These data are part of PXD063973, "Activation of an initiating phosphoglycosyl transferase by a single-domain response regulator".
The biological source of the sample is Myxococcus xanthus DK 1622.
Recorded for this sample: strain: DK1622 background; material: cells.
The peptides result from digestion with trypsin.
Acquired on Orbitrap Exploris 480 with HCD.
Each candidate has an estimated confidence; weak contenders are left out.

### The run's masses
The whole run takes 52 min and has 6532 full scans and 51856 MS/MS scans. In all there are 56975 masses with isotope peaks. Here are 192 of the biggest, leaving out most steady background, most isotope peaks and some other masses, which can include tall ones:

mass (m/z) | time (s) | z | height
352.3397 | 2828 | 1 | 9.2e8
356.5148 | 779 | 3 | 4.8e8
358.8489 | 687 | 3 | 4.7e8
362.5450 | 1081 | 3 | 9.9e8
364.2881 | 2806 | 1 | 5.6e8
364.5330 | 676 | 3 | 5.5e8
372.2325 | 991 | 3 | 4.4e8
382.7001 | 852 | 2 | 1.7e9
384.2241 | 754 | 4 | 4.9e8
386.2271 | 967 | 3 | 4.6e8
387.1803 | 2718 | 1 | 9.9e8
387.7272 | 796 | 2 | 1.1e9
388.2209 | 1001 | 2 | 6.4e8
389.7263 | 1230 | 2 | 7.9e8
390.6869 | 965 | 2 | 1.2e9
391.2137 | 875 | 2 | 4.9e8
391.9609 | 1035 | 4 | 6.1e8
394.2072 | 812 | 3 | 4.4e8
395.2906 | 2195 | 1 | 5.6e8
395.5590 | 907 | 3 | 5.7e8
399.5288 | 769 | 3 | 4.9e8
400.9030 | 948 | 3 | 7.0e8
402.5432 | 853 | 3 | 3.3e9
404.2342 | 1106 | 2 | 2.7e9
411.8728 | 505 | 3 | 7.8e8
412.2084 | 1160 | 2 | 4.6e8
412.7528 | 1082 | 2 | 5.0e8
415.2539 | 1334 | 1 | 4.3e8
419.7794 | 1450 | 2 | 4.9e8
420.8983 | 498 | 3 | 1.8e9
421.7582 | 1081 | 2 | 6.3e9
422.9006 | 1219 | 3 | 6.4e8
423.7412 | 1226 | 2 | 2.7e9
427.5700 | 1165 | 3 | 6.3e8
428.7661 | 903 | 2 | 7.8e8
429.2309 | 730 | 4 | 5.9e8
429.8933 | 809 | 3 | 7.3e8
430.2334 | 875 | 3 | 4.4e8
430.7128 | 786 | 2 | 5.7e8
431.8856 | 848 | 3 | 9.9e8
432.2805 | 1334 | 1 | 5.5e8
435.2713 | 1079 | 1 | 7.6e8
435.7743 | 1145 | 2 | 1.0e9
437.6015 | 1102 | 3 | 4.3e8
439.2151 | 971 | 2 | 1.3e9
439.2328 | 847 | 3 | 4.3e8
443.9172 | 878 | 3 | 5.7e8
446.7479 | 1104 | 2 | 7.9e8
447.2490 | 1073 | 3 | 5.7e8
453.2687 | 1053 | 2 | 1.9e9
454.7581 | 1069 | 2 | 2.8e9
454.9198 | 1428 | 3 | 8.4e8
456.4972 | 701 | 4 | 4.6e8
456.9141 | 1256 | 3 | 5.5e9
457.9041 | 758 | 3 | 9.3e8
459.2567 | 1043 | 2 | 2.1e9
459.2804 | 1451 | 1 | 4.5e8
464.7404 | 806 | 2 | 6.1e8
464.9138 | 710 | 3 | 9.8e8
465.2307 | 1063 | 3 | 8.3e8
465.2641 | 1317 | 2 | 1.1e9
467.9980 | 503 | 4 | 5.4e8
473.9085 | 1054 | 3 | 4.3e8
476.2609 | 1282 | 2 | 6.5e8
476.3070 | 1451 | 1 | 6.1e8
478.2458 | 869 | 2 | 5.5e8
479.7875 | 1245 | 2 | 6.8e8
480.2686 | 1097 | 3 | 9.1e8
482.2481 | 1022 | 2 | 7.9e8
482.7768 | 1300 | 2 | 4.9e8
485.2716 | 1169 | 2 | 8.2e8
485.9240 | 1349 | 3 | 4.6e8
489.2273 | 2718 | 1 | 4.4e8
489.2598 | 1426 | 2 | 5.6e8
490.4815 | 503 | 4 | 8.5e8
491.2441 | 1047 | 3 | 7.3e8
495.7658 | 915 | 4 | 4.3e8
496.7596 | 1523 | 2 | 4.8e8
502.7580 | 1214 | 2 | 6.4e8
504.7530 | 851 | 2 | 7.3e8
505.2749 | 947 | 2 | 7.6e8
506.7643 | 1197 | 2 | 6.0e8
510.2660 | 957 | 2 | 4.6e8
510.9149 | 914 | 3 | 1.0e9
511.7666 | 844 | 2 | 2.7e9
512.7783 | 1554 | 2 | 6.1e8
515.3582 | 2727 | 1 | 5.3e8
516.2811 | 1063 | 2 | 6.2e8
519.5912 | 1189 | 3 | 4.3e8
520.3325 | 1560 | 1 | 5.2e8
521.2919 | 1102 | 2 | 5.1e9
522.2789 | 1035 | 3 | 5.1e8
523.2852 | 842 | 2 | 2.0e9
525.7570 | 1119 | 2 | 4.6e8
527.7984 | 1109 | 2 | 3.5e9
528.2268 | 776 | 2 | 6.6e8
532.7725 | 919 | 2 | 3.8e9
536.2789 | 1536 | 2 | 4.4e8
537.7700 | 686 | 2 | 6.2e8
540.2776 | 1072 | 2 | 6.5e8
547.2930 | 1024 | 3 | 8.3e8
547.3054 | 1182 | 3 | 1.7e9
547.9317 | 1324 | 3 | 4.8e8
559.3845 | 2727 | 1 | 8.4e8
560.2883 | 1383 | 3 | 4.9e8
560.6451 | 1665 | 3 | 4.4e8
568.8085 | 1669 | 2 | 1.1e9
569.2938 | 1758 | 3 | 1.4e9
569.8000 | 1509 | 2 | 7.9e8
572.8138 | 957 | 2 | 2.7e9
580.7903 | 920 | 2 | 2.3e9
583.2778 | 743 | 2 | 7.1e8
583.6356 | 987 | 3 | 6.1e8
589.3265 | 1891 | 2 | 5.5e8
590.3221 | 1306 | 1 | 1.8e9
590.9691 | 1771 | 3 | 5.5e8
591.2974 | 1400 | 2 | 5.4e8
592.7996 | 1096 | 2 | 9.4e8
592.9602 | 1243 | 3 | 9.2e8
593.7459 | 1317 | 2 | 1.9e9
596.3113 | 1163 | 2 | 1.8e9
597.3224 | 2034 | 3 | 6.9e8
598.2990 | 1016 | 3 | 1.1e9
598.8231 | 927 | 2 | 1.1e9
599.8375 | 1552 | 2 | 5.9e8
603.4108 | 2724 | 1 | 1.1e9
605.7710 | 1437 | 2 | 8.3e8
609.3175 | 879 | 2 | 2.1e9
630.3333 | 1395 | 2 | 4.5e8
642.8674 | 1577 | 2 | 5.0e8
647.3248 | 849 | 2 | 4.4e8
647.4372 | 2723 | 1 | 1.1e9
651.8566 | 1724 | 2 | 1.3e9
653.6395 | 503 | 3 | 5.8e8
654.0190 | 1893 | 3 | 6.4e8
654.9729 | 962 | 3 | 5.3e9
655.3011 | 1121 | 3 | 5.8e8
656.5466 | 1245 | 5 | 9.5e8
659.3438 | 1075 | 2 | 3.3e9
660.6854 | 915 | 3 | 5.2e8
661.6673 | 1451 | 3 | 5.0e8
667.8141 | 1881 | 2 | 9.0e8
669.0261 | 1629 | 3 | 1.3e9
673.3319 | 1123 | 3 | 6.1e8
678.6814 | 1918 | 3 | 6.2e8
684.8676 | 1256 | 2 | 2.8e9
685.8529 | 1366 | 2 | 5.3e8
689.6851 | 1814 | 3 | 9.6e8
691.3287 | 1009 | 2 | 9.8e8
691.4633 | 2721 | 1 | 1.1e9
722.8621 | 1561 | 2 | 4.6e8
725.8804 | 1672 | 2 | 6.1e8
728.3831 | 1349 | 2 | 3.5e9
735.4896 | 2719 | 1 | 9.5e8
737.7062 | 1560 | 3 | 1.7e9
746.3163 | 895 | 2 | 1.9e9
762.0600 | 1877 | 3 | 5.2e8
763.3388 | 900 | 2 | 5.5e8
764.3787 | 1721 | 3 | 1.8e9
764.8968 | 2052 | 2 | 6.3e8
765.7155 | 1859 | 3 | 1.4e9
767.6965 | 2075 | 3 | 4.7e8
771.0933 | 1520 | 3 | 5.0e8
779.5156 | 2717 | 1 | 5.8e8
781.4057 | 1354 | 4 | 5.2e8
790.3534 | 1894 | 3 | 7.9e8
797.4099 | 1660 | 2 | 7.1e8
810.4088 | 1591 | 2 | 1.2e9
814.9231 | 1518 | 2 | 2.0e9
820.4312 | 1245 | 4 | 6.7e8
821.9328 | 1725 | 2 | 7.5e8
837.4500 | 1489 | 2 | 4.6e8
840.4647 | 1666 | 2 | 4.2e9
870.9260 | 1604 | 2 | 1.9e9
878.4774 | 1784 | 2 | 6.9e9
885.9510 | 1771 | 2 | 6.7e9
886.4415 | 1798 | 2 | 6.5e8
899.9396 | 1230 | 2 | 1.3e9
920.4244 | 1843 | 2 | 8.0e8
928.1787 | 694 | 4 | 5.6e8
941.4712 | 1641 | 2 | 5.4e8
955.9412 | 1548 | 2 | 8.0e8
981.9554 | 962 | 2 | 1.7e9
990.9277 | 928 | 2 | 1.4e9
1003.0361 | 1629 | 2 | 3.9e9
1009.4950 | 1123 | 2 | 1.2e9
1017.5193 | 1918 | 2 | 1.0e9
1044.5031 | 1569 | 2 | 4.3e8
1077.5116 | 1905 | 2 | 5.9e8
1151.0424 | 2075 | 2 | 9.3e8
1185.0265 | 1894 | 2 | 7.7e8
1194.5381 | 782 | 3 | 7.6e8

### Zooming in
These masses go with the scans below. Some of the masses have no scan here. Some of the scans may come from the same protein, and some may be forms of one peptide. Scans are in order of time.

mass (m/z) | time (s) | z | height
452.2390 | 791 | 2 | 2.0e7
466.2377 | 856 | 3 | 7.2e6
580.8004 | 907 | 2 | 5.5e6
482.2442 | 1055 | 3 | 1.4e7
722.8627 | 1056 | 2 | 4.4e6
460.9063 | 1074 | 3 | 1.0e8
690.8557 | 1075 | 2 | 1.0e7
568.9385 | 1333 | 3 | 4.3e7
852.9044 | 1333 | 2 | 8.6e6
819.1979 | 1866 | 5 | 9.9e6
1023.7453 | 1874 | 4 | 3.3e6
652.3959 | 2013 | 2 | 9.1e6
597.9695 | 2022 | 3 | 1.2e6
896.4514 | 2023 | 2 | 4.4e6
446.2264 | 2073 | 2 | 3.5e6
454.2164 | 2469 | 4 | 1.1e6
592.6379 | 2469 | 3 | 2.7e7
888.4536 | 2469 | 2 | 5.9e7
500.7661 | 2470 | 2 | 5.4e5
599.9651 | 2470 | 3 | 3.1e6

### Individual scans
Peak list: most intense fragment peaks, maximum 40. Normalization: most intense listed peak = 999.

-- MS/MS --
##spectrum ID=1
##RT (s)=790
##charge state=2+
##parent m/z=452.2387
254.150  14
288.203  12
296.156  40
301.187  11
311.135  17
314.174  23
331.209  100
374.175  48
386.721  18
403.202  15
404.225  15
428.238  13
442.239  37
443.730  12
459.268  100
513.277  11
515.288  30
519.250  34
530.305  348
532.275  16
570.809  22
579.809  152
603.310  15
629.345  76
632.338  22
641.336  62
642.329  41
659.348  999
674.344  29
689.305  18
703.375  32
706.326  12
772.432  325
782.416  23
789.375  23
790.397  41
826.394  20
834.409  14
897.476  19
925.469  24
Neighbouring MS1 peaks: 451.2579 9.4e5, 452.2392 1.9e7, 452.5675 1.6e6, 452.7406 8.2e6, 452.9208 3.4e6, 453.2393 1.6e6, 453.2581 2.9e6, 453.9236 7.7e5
Candidate sequences:
1) MLEAQGVR | 0.99
Source protein: histidine kinase (MXAN_0612, Q1DEP3)
What each peak is: 331.209 = y3+, 374.175 = b3+, 386.721 = y7++, 442.239 = y4-NH3+, 443.730 = prec-NH3++, 459.268 = y4+, 513.277 = y5-NH3+, 530.305 = y5+, 641.336 = y6-H2O+, 659.348 = y6+, 772.432 = y7+

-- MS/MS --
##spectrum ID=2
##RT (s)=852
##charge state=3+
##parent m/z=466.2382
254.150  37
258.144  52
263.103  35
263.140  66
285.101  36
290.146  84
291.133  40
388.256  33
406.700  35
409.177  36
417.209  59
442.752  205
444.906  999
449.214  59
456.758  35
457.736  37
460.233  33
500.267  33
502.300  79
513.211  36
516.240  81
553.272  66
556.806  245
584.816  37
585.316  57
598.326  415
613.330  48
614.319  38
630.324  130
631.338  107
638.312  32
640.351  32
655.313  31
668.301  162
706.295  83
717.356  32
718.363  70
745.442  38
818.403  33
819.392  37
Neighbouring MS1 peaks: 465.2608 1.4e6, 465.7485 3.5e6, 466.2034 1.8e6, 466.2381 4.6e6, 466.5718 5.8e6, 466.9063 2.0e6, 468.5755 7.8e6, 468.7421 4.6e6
Candidate sequences:
1) HM[+15.9949]LDLVRPEDR | 0.99
Source protein: histidine kinase (MXAN_0612, Q1DEP3)
What each peak is: 285.101 = b2+, 290.146 = y2+, 442.752 = y7++, 444.906 = prec-CH4SO+++, 449.214 = b4-CH4SO+, 460.233 = prec-H2O+++, 500.267 = y8++, 513.211 = b4+, 516.240 = y4+, 556.806 = y9++, 598.326 = y10-CH4SO++, 630.324 = y10++, 655.313 = y5-NH3+

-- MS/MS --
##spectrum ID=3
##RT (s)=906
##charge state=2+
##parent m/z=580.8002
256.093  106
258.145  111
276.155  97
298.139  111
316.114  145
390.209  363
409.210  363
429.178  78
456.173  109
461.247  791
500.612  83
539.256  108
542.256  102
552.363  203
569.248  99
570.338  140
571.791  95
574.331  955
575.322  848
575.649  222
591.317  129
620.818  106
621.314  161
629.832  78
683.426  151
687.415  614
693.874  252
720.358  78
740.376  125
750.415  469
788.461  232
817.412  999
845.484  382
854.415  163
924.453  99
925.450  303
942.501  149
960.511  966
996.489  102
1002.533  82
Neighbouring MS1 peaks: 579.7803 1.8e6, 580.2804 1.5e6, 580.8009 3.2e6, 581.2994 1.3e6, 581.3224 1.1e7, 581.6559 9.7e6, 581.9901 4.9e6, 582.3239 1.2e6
Candidate sequences:
1) AEDGTLLASQR | 0.99
Source protein: histidine kinase (MXAN_0612, Q1DEP3)
What each peak is: 316.114 = b3+, 390.209 = y3+, 456.173 = b5-H2O+, 461.247 = y4+, 571.791 = prec-H2O++, 574.331 = y5+, 687.415 = y6+, 788.461 = y7+, 845.484 = y8+, 942.501 = y9-H2O+, 960.511 = y9+

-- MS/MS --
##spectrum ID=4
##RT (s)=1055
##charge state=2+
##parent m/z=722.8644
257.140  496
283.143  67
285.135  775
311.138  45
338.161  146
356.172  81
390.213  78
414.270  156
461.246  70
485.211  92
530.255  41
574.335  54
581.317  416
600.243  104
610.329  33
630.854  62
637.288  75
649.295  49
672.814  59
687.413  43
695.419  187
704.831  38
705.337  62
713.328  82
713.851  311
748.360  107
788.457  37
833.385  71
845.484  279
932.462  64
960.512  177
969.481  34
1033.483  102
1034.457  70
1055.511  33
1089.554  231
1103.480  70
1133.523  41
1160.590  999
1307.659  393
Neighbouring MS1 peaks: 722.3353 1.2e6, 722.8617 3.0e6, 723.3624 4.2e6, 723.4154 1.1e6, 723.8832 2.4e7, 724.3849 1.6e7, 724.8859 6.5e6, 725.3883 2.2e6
Against scan 3, the neutral mass is about 284.13 Da heavier. The peaks in common include scan 3's y3+, y4+, y5+, y6+, y7+, y8+ and y9+. Moved by the same mass: scan 3's b3+ to 600.243 (b5+ here).
Candidate sequences:
1) HFAEDGTLLASQR | 0.99
Source protein: histidine kinase (MXAN_0612, Q1DEP3)
What each peak is: 257.140 = a2+, 285.135 = b2+, 338.161 = b3-H2O+, 356.172 = b3+, 390.213 = y3+, 461.246 = y4+, 485.211 = b4+, 574.335 = y5+, 600.243 = b5+, 687.413 = y6+, 713.851 = prec-H2O++, 788.457 = y7+, 845.484 = y8+, 960.512 = y9+, 1055.511 = b10+, 1089.554 = y10+, 1160.590 = y11+, 1307.659 = y12+

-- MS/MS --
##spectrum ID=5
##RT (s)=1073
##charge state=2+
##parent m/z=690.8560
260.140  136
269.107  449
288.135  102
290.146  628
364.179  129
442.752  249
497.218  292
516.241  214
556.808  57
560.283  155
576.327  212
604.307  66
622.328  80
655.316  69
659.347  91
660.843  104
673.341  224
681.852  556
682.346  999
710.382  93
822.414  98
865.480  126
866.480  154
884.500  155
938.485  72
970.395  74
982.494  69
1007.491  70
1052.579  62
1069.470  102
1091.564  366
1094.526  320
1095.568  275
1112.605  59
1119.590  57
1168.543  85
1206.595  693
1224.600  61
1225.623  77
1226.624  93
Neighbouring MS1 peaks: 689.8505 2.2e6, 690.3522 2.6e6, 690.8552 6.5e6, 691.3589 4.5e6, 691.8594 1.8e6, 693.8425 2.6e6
Relative to scan 2, this peptide measures about 16.00 Da lighter. Shared peaks include that scan's y2+, y4+, y7++ and y9++. Moved by the same mass, divided by the ion's charge: scan 2's b2+ to 269.107, b4+ to 497.218, y10++ to 622.328.
Candidate sequences:
1) HMLDLVRPEDR | 0.99
Source protein: histidine kinase (MXAN_0612, Q1DEP3)
What each peak is: 269.107 = b2+, 290.146 = y2+, 364.179 = b3-H2O+, 442.752 = y7++, 497.218 = b4+, 516.241 = y4+, 556.808 = y9++, 622.328 = y10++, 655.316 = y5-NH3+, 681.852 = prec-H2O++, 682.346 = prec-NH3++, 865.480 = b7+, 866.480 = y7-H2O+, 884.500 = y7+, 982.494 = y8-NH3+, 1091.564 = b9+, 1112.605 = y9+, 1206.595 = b10+, 1226.624 = y10-NH3+

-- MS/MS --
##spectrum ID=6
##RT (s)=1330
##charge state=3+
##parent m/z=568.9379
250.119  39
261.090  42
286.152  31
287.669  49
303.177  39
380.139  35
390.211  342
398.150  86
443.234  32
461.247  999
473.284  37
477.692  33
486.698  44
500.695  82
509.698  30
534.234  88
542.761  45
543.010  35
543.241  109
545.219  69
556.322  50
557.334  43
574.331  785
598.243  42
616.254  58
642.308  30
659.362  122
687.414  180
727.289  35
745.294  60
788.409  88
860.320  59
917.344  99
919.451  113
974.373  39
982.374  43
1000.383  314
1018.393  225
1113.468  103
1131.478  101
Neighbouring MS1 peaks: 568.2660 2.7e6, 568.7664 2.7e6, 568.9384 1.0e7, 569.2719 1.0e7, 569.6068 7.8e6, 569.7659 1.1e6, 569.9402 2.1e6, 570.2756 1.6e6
Compared with scan 4, the neutral mass is about 260.08 Da heavier. The peaks in common include scan 4's y3+, y4+, y5+ and y6+. Moved by the same mass: that scan's b2+ to 545.219 (b4+ here), b3+ to 616.254 (b5+ here), b4+ to 745.294 (b6+ here), b5+ to 860.320 (b7+ here).
Candidate sequences:
1) EMHFAEDGTLLASQR | 0.99
Source protein: histidine kinase (MXAN_0612, Q1DEP3)
What each peak is: 261.090 = b2+, 286.152 = y2-NH3+, 287.669 = y5++, 303.177 = y2+, 380.139 = b3-H2O+, 390.211 = y3+, 398.150 = b3+, 443.234 = y4-H2O+, 461.247 = y4+, 500.695 = b9-H2O++, 509.698 = b9++, 545.219 = b4+, 556.322 = y5-H2O+, 574.331 = y5+, 598.243 = b5-H2O+, 616.254 = b5+, 687.414 = y6+, 727.289 = b6-H2O+, 745.294 = b6+, 860.320 = b7+, 917.344 = b8+, 1000.383 = b9-H2O+, 1018.393 = b9+, 1113.468 = b10-H2O+, 1131.478 = b10+

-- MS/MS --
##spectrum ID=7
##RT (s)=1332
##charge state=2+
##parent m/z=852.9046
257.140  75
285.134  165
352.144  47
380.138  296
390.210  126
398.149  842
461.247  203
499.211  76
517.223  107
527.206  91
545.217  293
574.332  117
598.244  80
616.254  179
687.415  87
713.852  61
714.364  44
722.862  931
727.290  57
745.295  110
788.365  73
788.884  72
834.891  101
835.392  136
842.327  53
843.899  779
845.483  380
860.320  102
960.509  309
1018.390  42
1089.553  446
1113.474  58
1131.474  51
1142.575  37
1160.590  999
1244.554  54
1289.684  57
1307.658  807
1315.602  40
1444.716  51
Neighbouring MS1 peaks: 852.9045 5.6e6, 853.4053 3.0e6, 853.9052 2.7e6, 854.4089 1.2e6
Same neutral mass as scan 6, in a different charge state and at about the same time. Recurring here: that scan's b6+, b7+, b9+, b10+, y3+, y4+, y5+ and y6+.
Candidate sequences:
1) EMHFAEDGTLLASQR | 0.99
Source protein: histidine kinase (MXAN_0612, Q1DEP3)
What each peak is: 257.140 = HF-CO internal, 285.134 = HF internal, 380.138 = b3-H2O+, 390.210 = y3+, 398.149 = b3+, 461.247 = y4+, 517.223 = a4+, 527.206 = b4-H2O+, 545.217 = b4+, 574.332 = y5+, 598.244 = b5-H2O+, 616.254 = b5+, 687.415 = y6+, 713.852 = y13-H2O++, 722.862 = y13++, 727.290 = b6-H2O+, 745.295 = b6+, 843.899 = prec-H2O++, 845.483 = y8+, 860.320 = b7+, 960.509 = y9+, 1018.390 = b9+, 1089.553 = y10+, 1113.474 = b10-H2O+, 1131.474 = b10+, 1142.575 = y11-H2O+, 1160.590 = y11+, 1244.554 = b11+, 1307.658 = y12+, 1315.602 = b12+, 1444.716 = y13+

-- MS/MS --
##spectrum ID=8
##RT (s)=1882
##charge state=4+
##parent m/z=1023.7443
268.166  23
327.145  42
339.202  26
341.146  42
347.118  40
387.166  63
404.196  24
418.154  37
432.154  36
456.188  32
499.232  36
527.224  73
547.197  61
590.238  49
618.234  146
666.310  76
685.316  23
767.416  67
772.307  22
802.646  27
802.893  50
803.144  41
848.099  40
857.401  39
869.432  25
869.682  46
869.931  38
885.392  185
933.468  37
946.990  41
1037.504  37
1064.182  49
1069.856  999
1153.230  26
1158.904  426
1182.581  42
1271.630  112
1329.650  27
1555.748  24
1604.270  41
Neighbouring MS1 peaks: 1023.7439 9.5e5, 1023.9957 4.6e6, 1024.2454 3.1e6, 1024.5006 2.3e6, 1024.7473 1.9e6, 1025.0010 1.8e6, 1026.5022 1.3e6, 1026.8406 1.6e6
Candidate sequences:
1) AEWC[+57.0215]APGIPPNLEDPNMHGLPFDAALRPHQSEQLQR | 0.90
Source protein: histidine kinase (MXAN_0612, Q1DEP3)
What each peak is: 268.166 = PGI internal, 339.202 = APGI internal, 347.118 = WC[+57.0215] internal, 387.166 = b3+, 418.154 = WC[+57.0215]A internal, 547.197 = b4+, 590.238 = a5+, 618.234 = b5+, 666.310 = PPNLED internal, 767.416 = y13++, 772.307 = b7+, 848.099 = y22+++, 857.401 = a8+, 885.392 = b8+, 946.990 = y16++, 1037.504 = y27+++, 1069.856 = y28+++, 1158.904 = y31+++, 1182.581 = y32+++, 1271.630 = y22++, 1555.748 = y27++, 1604.270 = y28++

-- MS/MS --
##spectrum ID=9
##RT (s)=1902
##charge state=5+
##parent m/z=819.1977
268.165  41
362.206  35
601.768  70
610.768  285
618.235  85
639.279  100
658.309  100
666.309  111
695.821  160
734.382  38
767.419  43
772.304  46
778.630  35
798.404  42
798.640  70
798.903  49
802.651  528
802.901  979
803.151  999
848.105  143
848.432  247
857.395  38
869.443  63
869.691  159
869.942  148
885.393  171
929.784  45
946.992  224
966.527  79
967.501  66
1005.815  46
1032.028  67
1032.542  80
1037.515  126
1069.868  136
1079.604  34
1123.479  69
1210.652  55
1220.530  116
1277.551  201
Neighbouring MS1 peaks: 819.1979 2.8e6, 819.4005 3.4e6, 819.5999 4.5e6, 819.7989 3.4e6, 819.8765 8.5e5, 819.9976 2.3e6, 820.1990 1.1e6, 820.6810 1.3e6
The same neutral mass as scan 8, at another charge and at about the same time. The peaks in common include scan 8's b5+, b7+, b8+, y13++, y16++, y22+++, y27+++ and y28+++.
Candidate sequences:
1) AEWC[+57.0215]APGIPPNLEDPNMHGLPFDAALRPHQSEQLQR | 0.60
2) something else | 0.40
Source protein: histidine kinase (MXAN_0612, Q1DEP3), if the peptide is right
What each peak is: 618.235 = b5+, 767.419 = y13++, 772.304 = b7+, 848.105 = y22+++, 857.395 = a8+, 885.393 = b8+, 946.992 = y16++, 1037.515 = y27+++, 1069.868 = y28+++

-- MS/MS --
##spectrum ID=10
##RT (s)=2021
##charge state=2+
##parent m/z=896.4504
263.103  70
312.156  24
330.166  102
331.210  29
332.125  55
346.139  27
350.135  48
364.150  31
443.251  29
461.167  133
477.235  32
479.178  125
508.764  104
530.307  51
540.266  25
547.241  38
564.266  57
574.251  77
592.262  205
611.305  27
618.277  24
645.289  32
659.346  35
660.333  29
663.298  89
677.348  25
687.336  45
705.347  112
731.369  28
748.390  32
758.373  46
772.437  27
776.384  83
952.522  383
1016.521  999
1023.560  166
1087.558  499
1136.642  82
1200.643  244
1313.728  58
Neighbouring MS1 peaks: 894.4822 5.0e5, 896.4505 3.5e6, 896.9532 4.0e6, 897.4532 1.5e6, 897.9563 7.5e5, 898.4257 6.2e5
Compared with scan 1, the neutral mass is about 888.42 Da heavier. Recurring here: that scan's y3+, y5+, y6+ and y7+.
Candidate sequences:
1) DFSELLAPM[+15.9949]LEAQGVR | 0.99
Source protein: histidine kinase (MXAN_0612, Q1DEP3)
What each peak is: 263.103 = b2+, 312.156 = SEL-H2O internal, 330.166 = SEL internal, 331.210 = y3+, 332.125 = b3-H2O+, 346.139 = FSE-H2O internal, 350.135 = b3+, 364.150 = FSE internal, 443.251 = SELL internal, 461.167 = b4-H2O+, 477.235 = FSEL internal, 479.178 = b4+, 508.764 = y9++, 530.307 = y5+, 564.266 = a5+, 574.251 = b5-H2O+, 592.262 = b5+, 659.346 = y6+, 677.348 = a6+, 687.336 = b6-H2O+, 705.347 = b6+, 748.390 = a7+, 758.373 = b7-H2O+, 772.437 = y7+, 776.384 = b7+, 952.522 = y9-CH4SO+, 1016.521 = y9+, 1023.560 = y10-CH4SO+, 1087.558 = y10+, 1136.642 = y11-CH4SO+, 1200.643 = y11+, 1313.728 = y12+

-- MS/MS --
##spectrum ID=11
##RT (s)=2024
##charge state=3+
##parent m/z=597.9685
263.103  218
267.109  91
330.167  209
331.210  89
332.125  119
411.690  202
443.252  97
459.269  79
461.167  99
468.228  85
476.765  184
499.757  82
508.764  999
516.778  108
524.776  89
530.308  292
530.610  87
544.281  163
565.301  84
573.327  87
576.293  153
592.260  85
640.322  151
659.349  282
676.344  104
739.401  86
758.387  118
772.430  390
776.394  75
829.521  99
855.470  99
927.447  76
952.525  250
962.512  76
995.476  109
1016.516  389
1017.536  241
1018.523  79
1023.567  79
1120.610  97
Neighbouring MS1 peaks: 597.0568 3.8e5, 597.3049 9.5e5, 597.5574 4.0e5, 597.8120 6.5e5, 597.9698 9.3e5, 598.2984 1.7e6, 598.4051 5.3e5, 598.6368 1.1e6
Same neutral mass as scan 10, at another charge and at about the same time. Recurring here: that scan's b5+, b7+, y3+, y5+, y6+, y7+, y9+ and y9++.
Candidate sequences:
1) DFSELLAPM[+15.9949]LEAQGVR | 0.99
Source protein: histidine kinase (MXAN_0612, Q1DEP3)
What each peak is: 263.103 = b2+, 330.167 = SEL internal, 331.210 = y3+, 332.125 = b3-H2O+, 443.252 = SELL internal, 459.269 = y4+, 461.167 = b4-H2O+, 476.765 = y9-CH4SO++, 499.757 = y9-H2O++, 508.764 = y9++, 530.308 = y5+, 544.281 = y10++, 592.260 = b5+, 659.349 = y6+, 772.430 = y7+, 776.394 = b7+, 855.470 = y8-CH4SO+, 952.525 = y9-CH4SO+, 1016.516 = y9+, 1023.567 = y10-CH4SO+

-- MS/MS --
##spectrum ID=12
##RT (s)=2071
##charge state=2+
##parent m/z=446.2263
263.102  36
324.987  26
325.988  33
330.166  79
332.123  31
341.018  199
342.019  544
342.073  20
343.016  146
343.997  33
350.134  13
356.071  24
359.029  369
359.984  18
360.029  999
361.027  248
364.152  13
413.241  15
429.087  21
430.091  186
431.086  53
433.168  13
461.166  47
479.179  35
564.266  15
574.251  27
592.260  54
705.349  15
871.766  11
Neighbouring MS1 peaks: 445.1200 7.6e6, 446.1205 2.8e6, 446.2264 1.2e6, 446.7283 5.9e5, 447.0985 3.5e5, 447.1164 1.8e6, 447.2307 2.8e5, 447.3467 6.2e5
Relative to scan 10, this peptide measures about 900.45 Da lighter. Recurring here: that scan's b2+, b3+, b4+, b5+ and b6+.
Candidate sequences:
1) DFSELLAP | 0.80
2) something else | 0.20
Source protein: histidine kinase (MXAN_0612, Q1DEP3), if the peptide is right
What each peak is: 263.102 = b2+, 332.123 = b3-H2O+, 350.134 = b3+, 461.166 = b4-H2O+, 479.179 = b4+, 564.266 = a5+, 574.251 = b5-H2O+, 592.260 = b5+, 705.349 = b6+

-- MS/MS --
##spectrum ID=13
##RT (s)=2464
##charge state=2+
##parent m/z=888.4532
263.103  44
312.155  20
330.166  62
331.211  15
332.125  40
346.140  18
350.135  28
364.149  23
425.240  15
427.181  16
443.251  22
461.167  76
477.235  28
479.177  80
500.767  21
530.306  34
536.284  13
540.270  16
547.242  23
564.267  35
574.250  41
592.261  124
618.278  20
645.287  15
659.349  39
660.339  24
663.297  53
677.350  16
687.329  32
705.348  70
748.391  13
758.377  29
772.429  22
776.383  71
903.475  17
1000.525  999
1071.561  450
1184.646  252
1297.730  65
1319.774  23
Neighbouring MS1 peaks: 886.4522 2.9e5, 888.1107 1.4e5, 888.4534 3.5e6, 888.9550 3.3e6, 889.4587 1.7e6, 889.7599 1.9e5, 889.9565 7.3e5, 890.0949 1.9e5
Compared with scan 11, the neutral mass is about 15.99 Da lighter. The peaks in common include scan 11's b2+, b5+, b7+, y3+, y5+, y6+ and y7+. Shifted by that mass, divided by the ion's charge: that scan's y9+ to 1000.525, y9++ to 500.767, y10++ to 536.284.
Candidate sequences:
1) DFSELLAPMLEAQGVR | 0.99
Source protein: histidine kinase (MXAN_0612, Q1DEP3)
What each peak is: 263.103 = b2+, 312.155 = SEL-H2O internal, 330.166 = SEL internal, 331.211 = y3+, 332.125 = b3-H2O+, 346.140 = FSE-H2O internal, 350.135 = b3+, 364.149 = FSE internal, 443.251 = SELL internal, 461.167 = b4-H2O+, 477.235 = FSEL internal, 479.177 = b4+, 500.767 = y9++, 530.306 = y5+, 536.284 = y10++, 564.267 = a5+, 574.250 = b5-H2O+, 592.261 = b5+, 659.349 = y6+, 677.350 = a6+, 687.329 = b6-H2O+, 705.348 = b6+, 748.391 = a7+, 758.377 = b7-H2O+, 772.429 = y7+, 776.383 = b7+, 903.475 = y8+, 1000.525 = y9+, 1071.561 = y10+, 1184.646 = y11+, 1297.730 = y12+

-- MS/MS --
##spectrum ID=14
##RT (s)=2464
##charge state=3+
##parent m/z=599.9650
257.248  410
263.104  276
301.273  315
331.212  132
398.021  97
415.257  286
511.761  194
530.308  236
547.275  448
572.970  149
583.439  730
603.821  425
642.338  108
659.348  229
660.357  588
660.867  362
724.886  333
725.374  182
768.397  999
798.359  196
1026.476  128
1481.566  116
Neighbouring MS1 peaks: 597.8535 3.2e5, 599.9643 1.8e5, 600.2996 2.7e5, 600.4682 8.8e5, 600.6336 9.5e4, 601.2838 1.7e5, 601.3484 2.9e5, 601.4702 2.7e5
Candidate sequences: not identified

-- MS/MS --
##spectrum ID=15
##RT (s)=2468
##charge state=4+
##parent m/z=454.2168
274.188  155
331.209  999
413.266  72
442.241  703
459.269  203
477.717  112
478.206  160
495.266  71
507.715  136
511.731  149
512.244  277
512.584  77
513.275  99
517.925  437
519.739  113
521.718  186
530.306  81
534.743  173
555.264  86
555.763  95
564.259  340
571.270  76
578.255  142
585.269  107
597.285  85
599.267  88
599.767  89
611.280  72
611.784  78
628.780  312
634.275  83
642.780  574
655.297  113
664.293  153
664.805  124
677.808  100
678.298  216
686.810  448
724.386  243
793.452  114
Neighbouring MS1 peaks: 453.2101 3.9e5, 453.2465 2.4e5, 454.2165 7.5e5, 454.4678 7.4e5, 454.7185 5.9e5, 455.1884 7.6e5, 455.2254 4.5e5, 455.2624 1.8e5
Candidate sequences:
1) DFSELLAPMLEAQGVR with a calcium ion in place of two protons (+37.947 Da) (unlocalised) | 0.40
2) something else | 0.60
Source protein: histidine kinase (MXAN_0612, Q1DEP3), if the peptide is right
What each peak is: 274.188 = y2+, 331.209 = y3+, 442.241 = y4-NH3+, 459.269 = y4+, 513.275 = y5-NH3+, 519.739 = y9++, 530.306 = y5+, 555.264 = y10++, 555.763 = y10++ M+1

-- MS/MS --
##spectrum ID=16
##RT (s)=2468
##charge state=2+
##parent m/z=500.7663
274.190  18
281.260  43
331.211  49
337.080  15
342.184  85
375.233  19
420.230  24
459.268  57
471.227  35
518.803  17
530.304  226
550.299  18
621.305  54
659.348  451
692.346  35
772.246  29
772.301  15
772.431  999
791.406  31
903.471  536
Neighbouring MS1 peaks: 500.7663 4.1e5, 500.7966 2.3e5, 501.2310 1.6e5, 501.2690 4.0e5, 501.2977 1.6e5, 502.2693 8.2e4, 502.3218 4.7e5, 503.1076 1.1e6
Against scan 1, the neutral mass is about 97.06 Da heavier. Shared peaks include scan 1's y3+, y4+, y5+, y6+ and y7+. Moved by the same mass: scan 1's b3+ to 471.227 (b4+ here).
Candidate sequences:
1) PMLEAQGVR | 0.99
Source protein: histidine kinase (MXAN_0612, Q1DEP3)
What each peak is: 274.190 = y2+, 331.211 = y3+, 342.184 = b3+, 459.268 = y4+, 471.227 = b4+, 530.304 = y5+, 659.348 = y6+, 772.431 = y7+, 903.471 = y8+

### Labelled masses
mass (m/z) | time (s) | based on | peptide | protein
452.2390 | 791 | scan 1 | MLEAQGVR | histidine kinase (Q1DEP3)
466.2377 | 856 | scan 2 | HM[+15.9949]LDLVRPEDR | histidine kinase (Q1DEP3)
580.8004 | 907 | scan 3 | AEDGTLLASQR | histidine kinase (Q1DEP3)
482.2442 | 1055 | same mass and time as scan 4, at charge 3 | HFAEDGTLLASQR | histidine kinase (Q1DEP3)
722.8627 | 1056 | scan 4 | HFAEDGTLLASQR | histidine kinase (Q1DEP3)
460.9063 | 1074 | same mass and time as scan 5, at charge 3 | HMLDLVRPEDR | histidine kinase (Q1DEP3)
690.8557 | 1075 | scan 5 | HMLDLVRPEDR | histidine kinase (Q1DEP3)
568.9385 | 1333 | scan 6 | EMHFAEDGTLLASQR | histidine kinase (Q1DEP3)
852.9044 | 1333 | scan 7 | EMHFAEDGTLLASQR | histidine kinase (Q1DEP3)
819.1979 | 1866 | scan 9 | AEWC[+57.0215]APGIPPNLEDPNMHGLPFDAALRPHQSEQLQR (uncertain) | histidine kinase (Q1DEP3), if the peptide is right
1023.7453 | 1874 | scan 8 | AEWC[+57.0215]APGIPPNLEDPNMHGLPFDAALRPHQSEQLQR | histidine kinase (Q1DEP3)
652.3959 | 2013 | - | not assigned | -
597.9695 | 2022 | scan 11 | DFSELLAPM[+15.9949]LEAQGVR | histidine kinase (Q1DEP3)
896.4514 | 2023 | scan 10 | DFSELLAPM[+15.9949]LEAQGVR | histidine kinase (Q1DEP3)
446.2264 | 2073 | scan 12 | DFSELLAP (uncertain) | histidine kinase (Q1DEP3), if the peptide is right
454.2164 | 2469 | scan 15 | DFSELLAPMLEAQGVR, carrying a calcium ion in place of two protons (+37.947 Da) at an undetermined site (only a guess) | histidine kinase (Q1DEP3), if the peptide is right
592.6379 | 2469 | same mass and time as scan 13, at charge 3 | DFSELLAPMLEAQGVR | histidine kinase (Q1DEP3)
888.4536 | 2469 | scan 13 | DFSELLAPMLEAQGVR | histidine kinase (Q1DEP3)
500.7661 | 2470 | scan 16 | PMLEAQGVR | histidine kinase (Q1DEP3)
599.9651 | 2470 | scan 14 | not assigned | -

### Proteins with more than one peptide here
- Scans 1, 2, 3, 4, 5, 6, 7, 8, 10, 11, 13 and 16: 8 peptides of histidine kinase (MXAN_0612, Q1DEP3). These scans cover residues 212-262, 272-287 and 400-410 of its 723 residues. Scans 9, 12 and 15 may belong here too.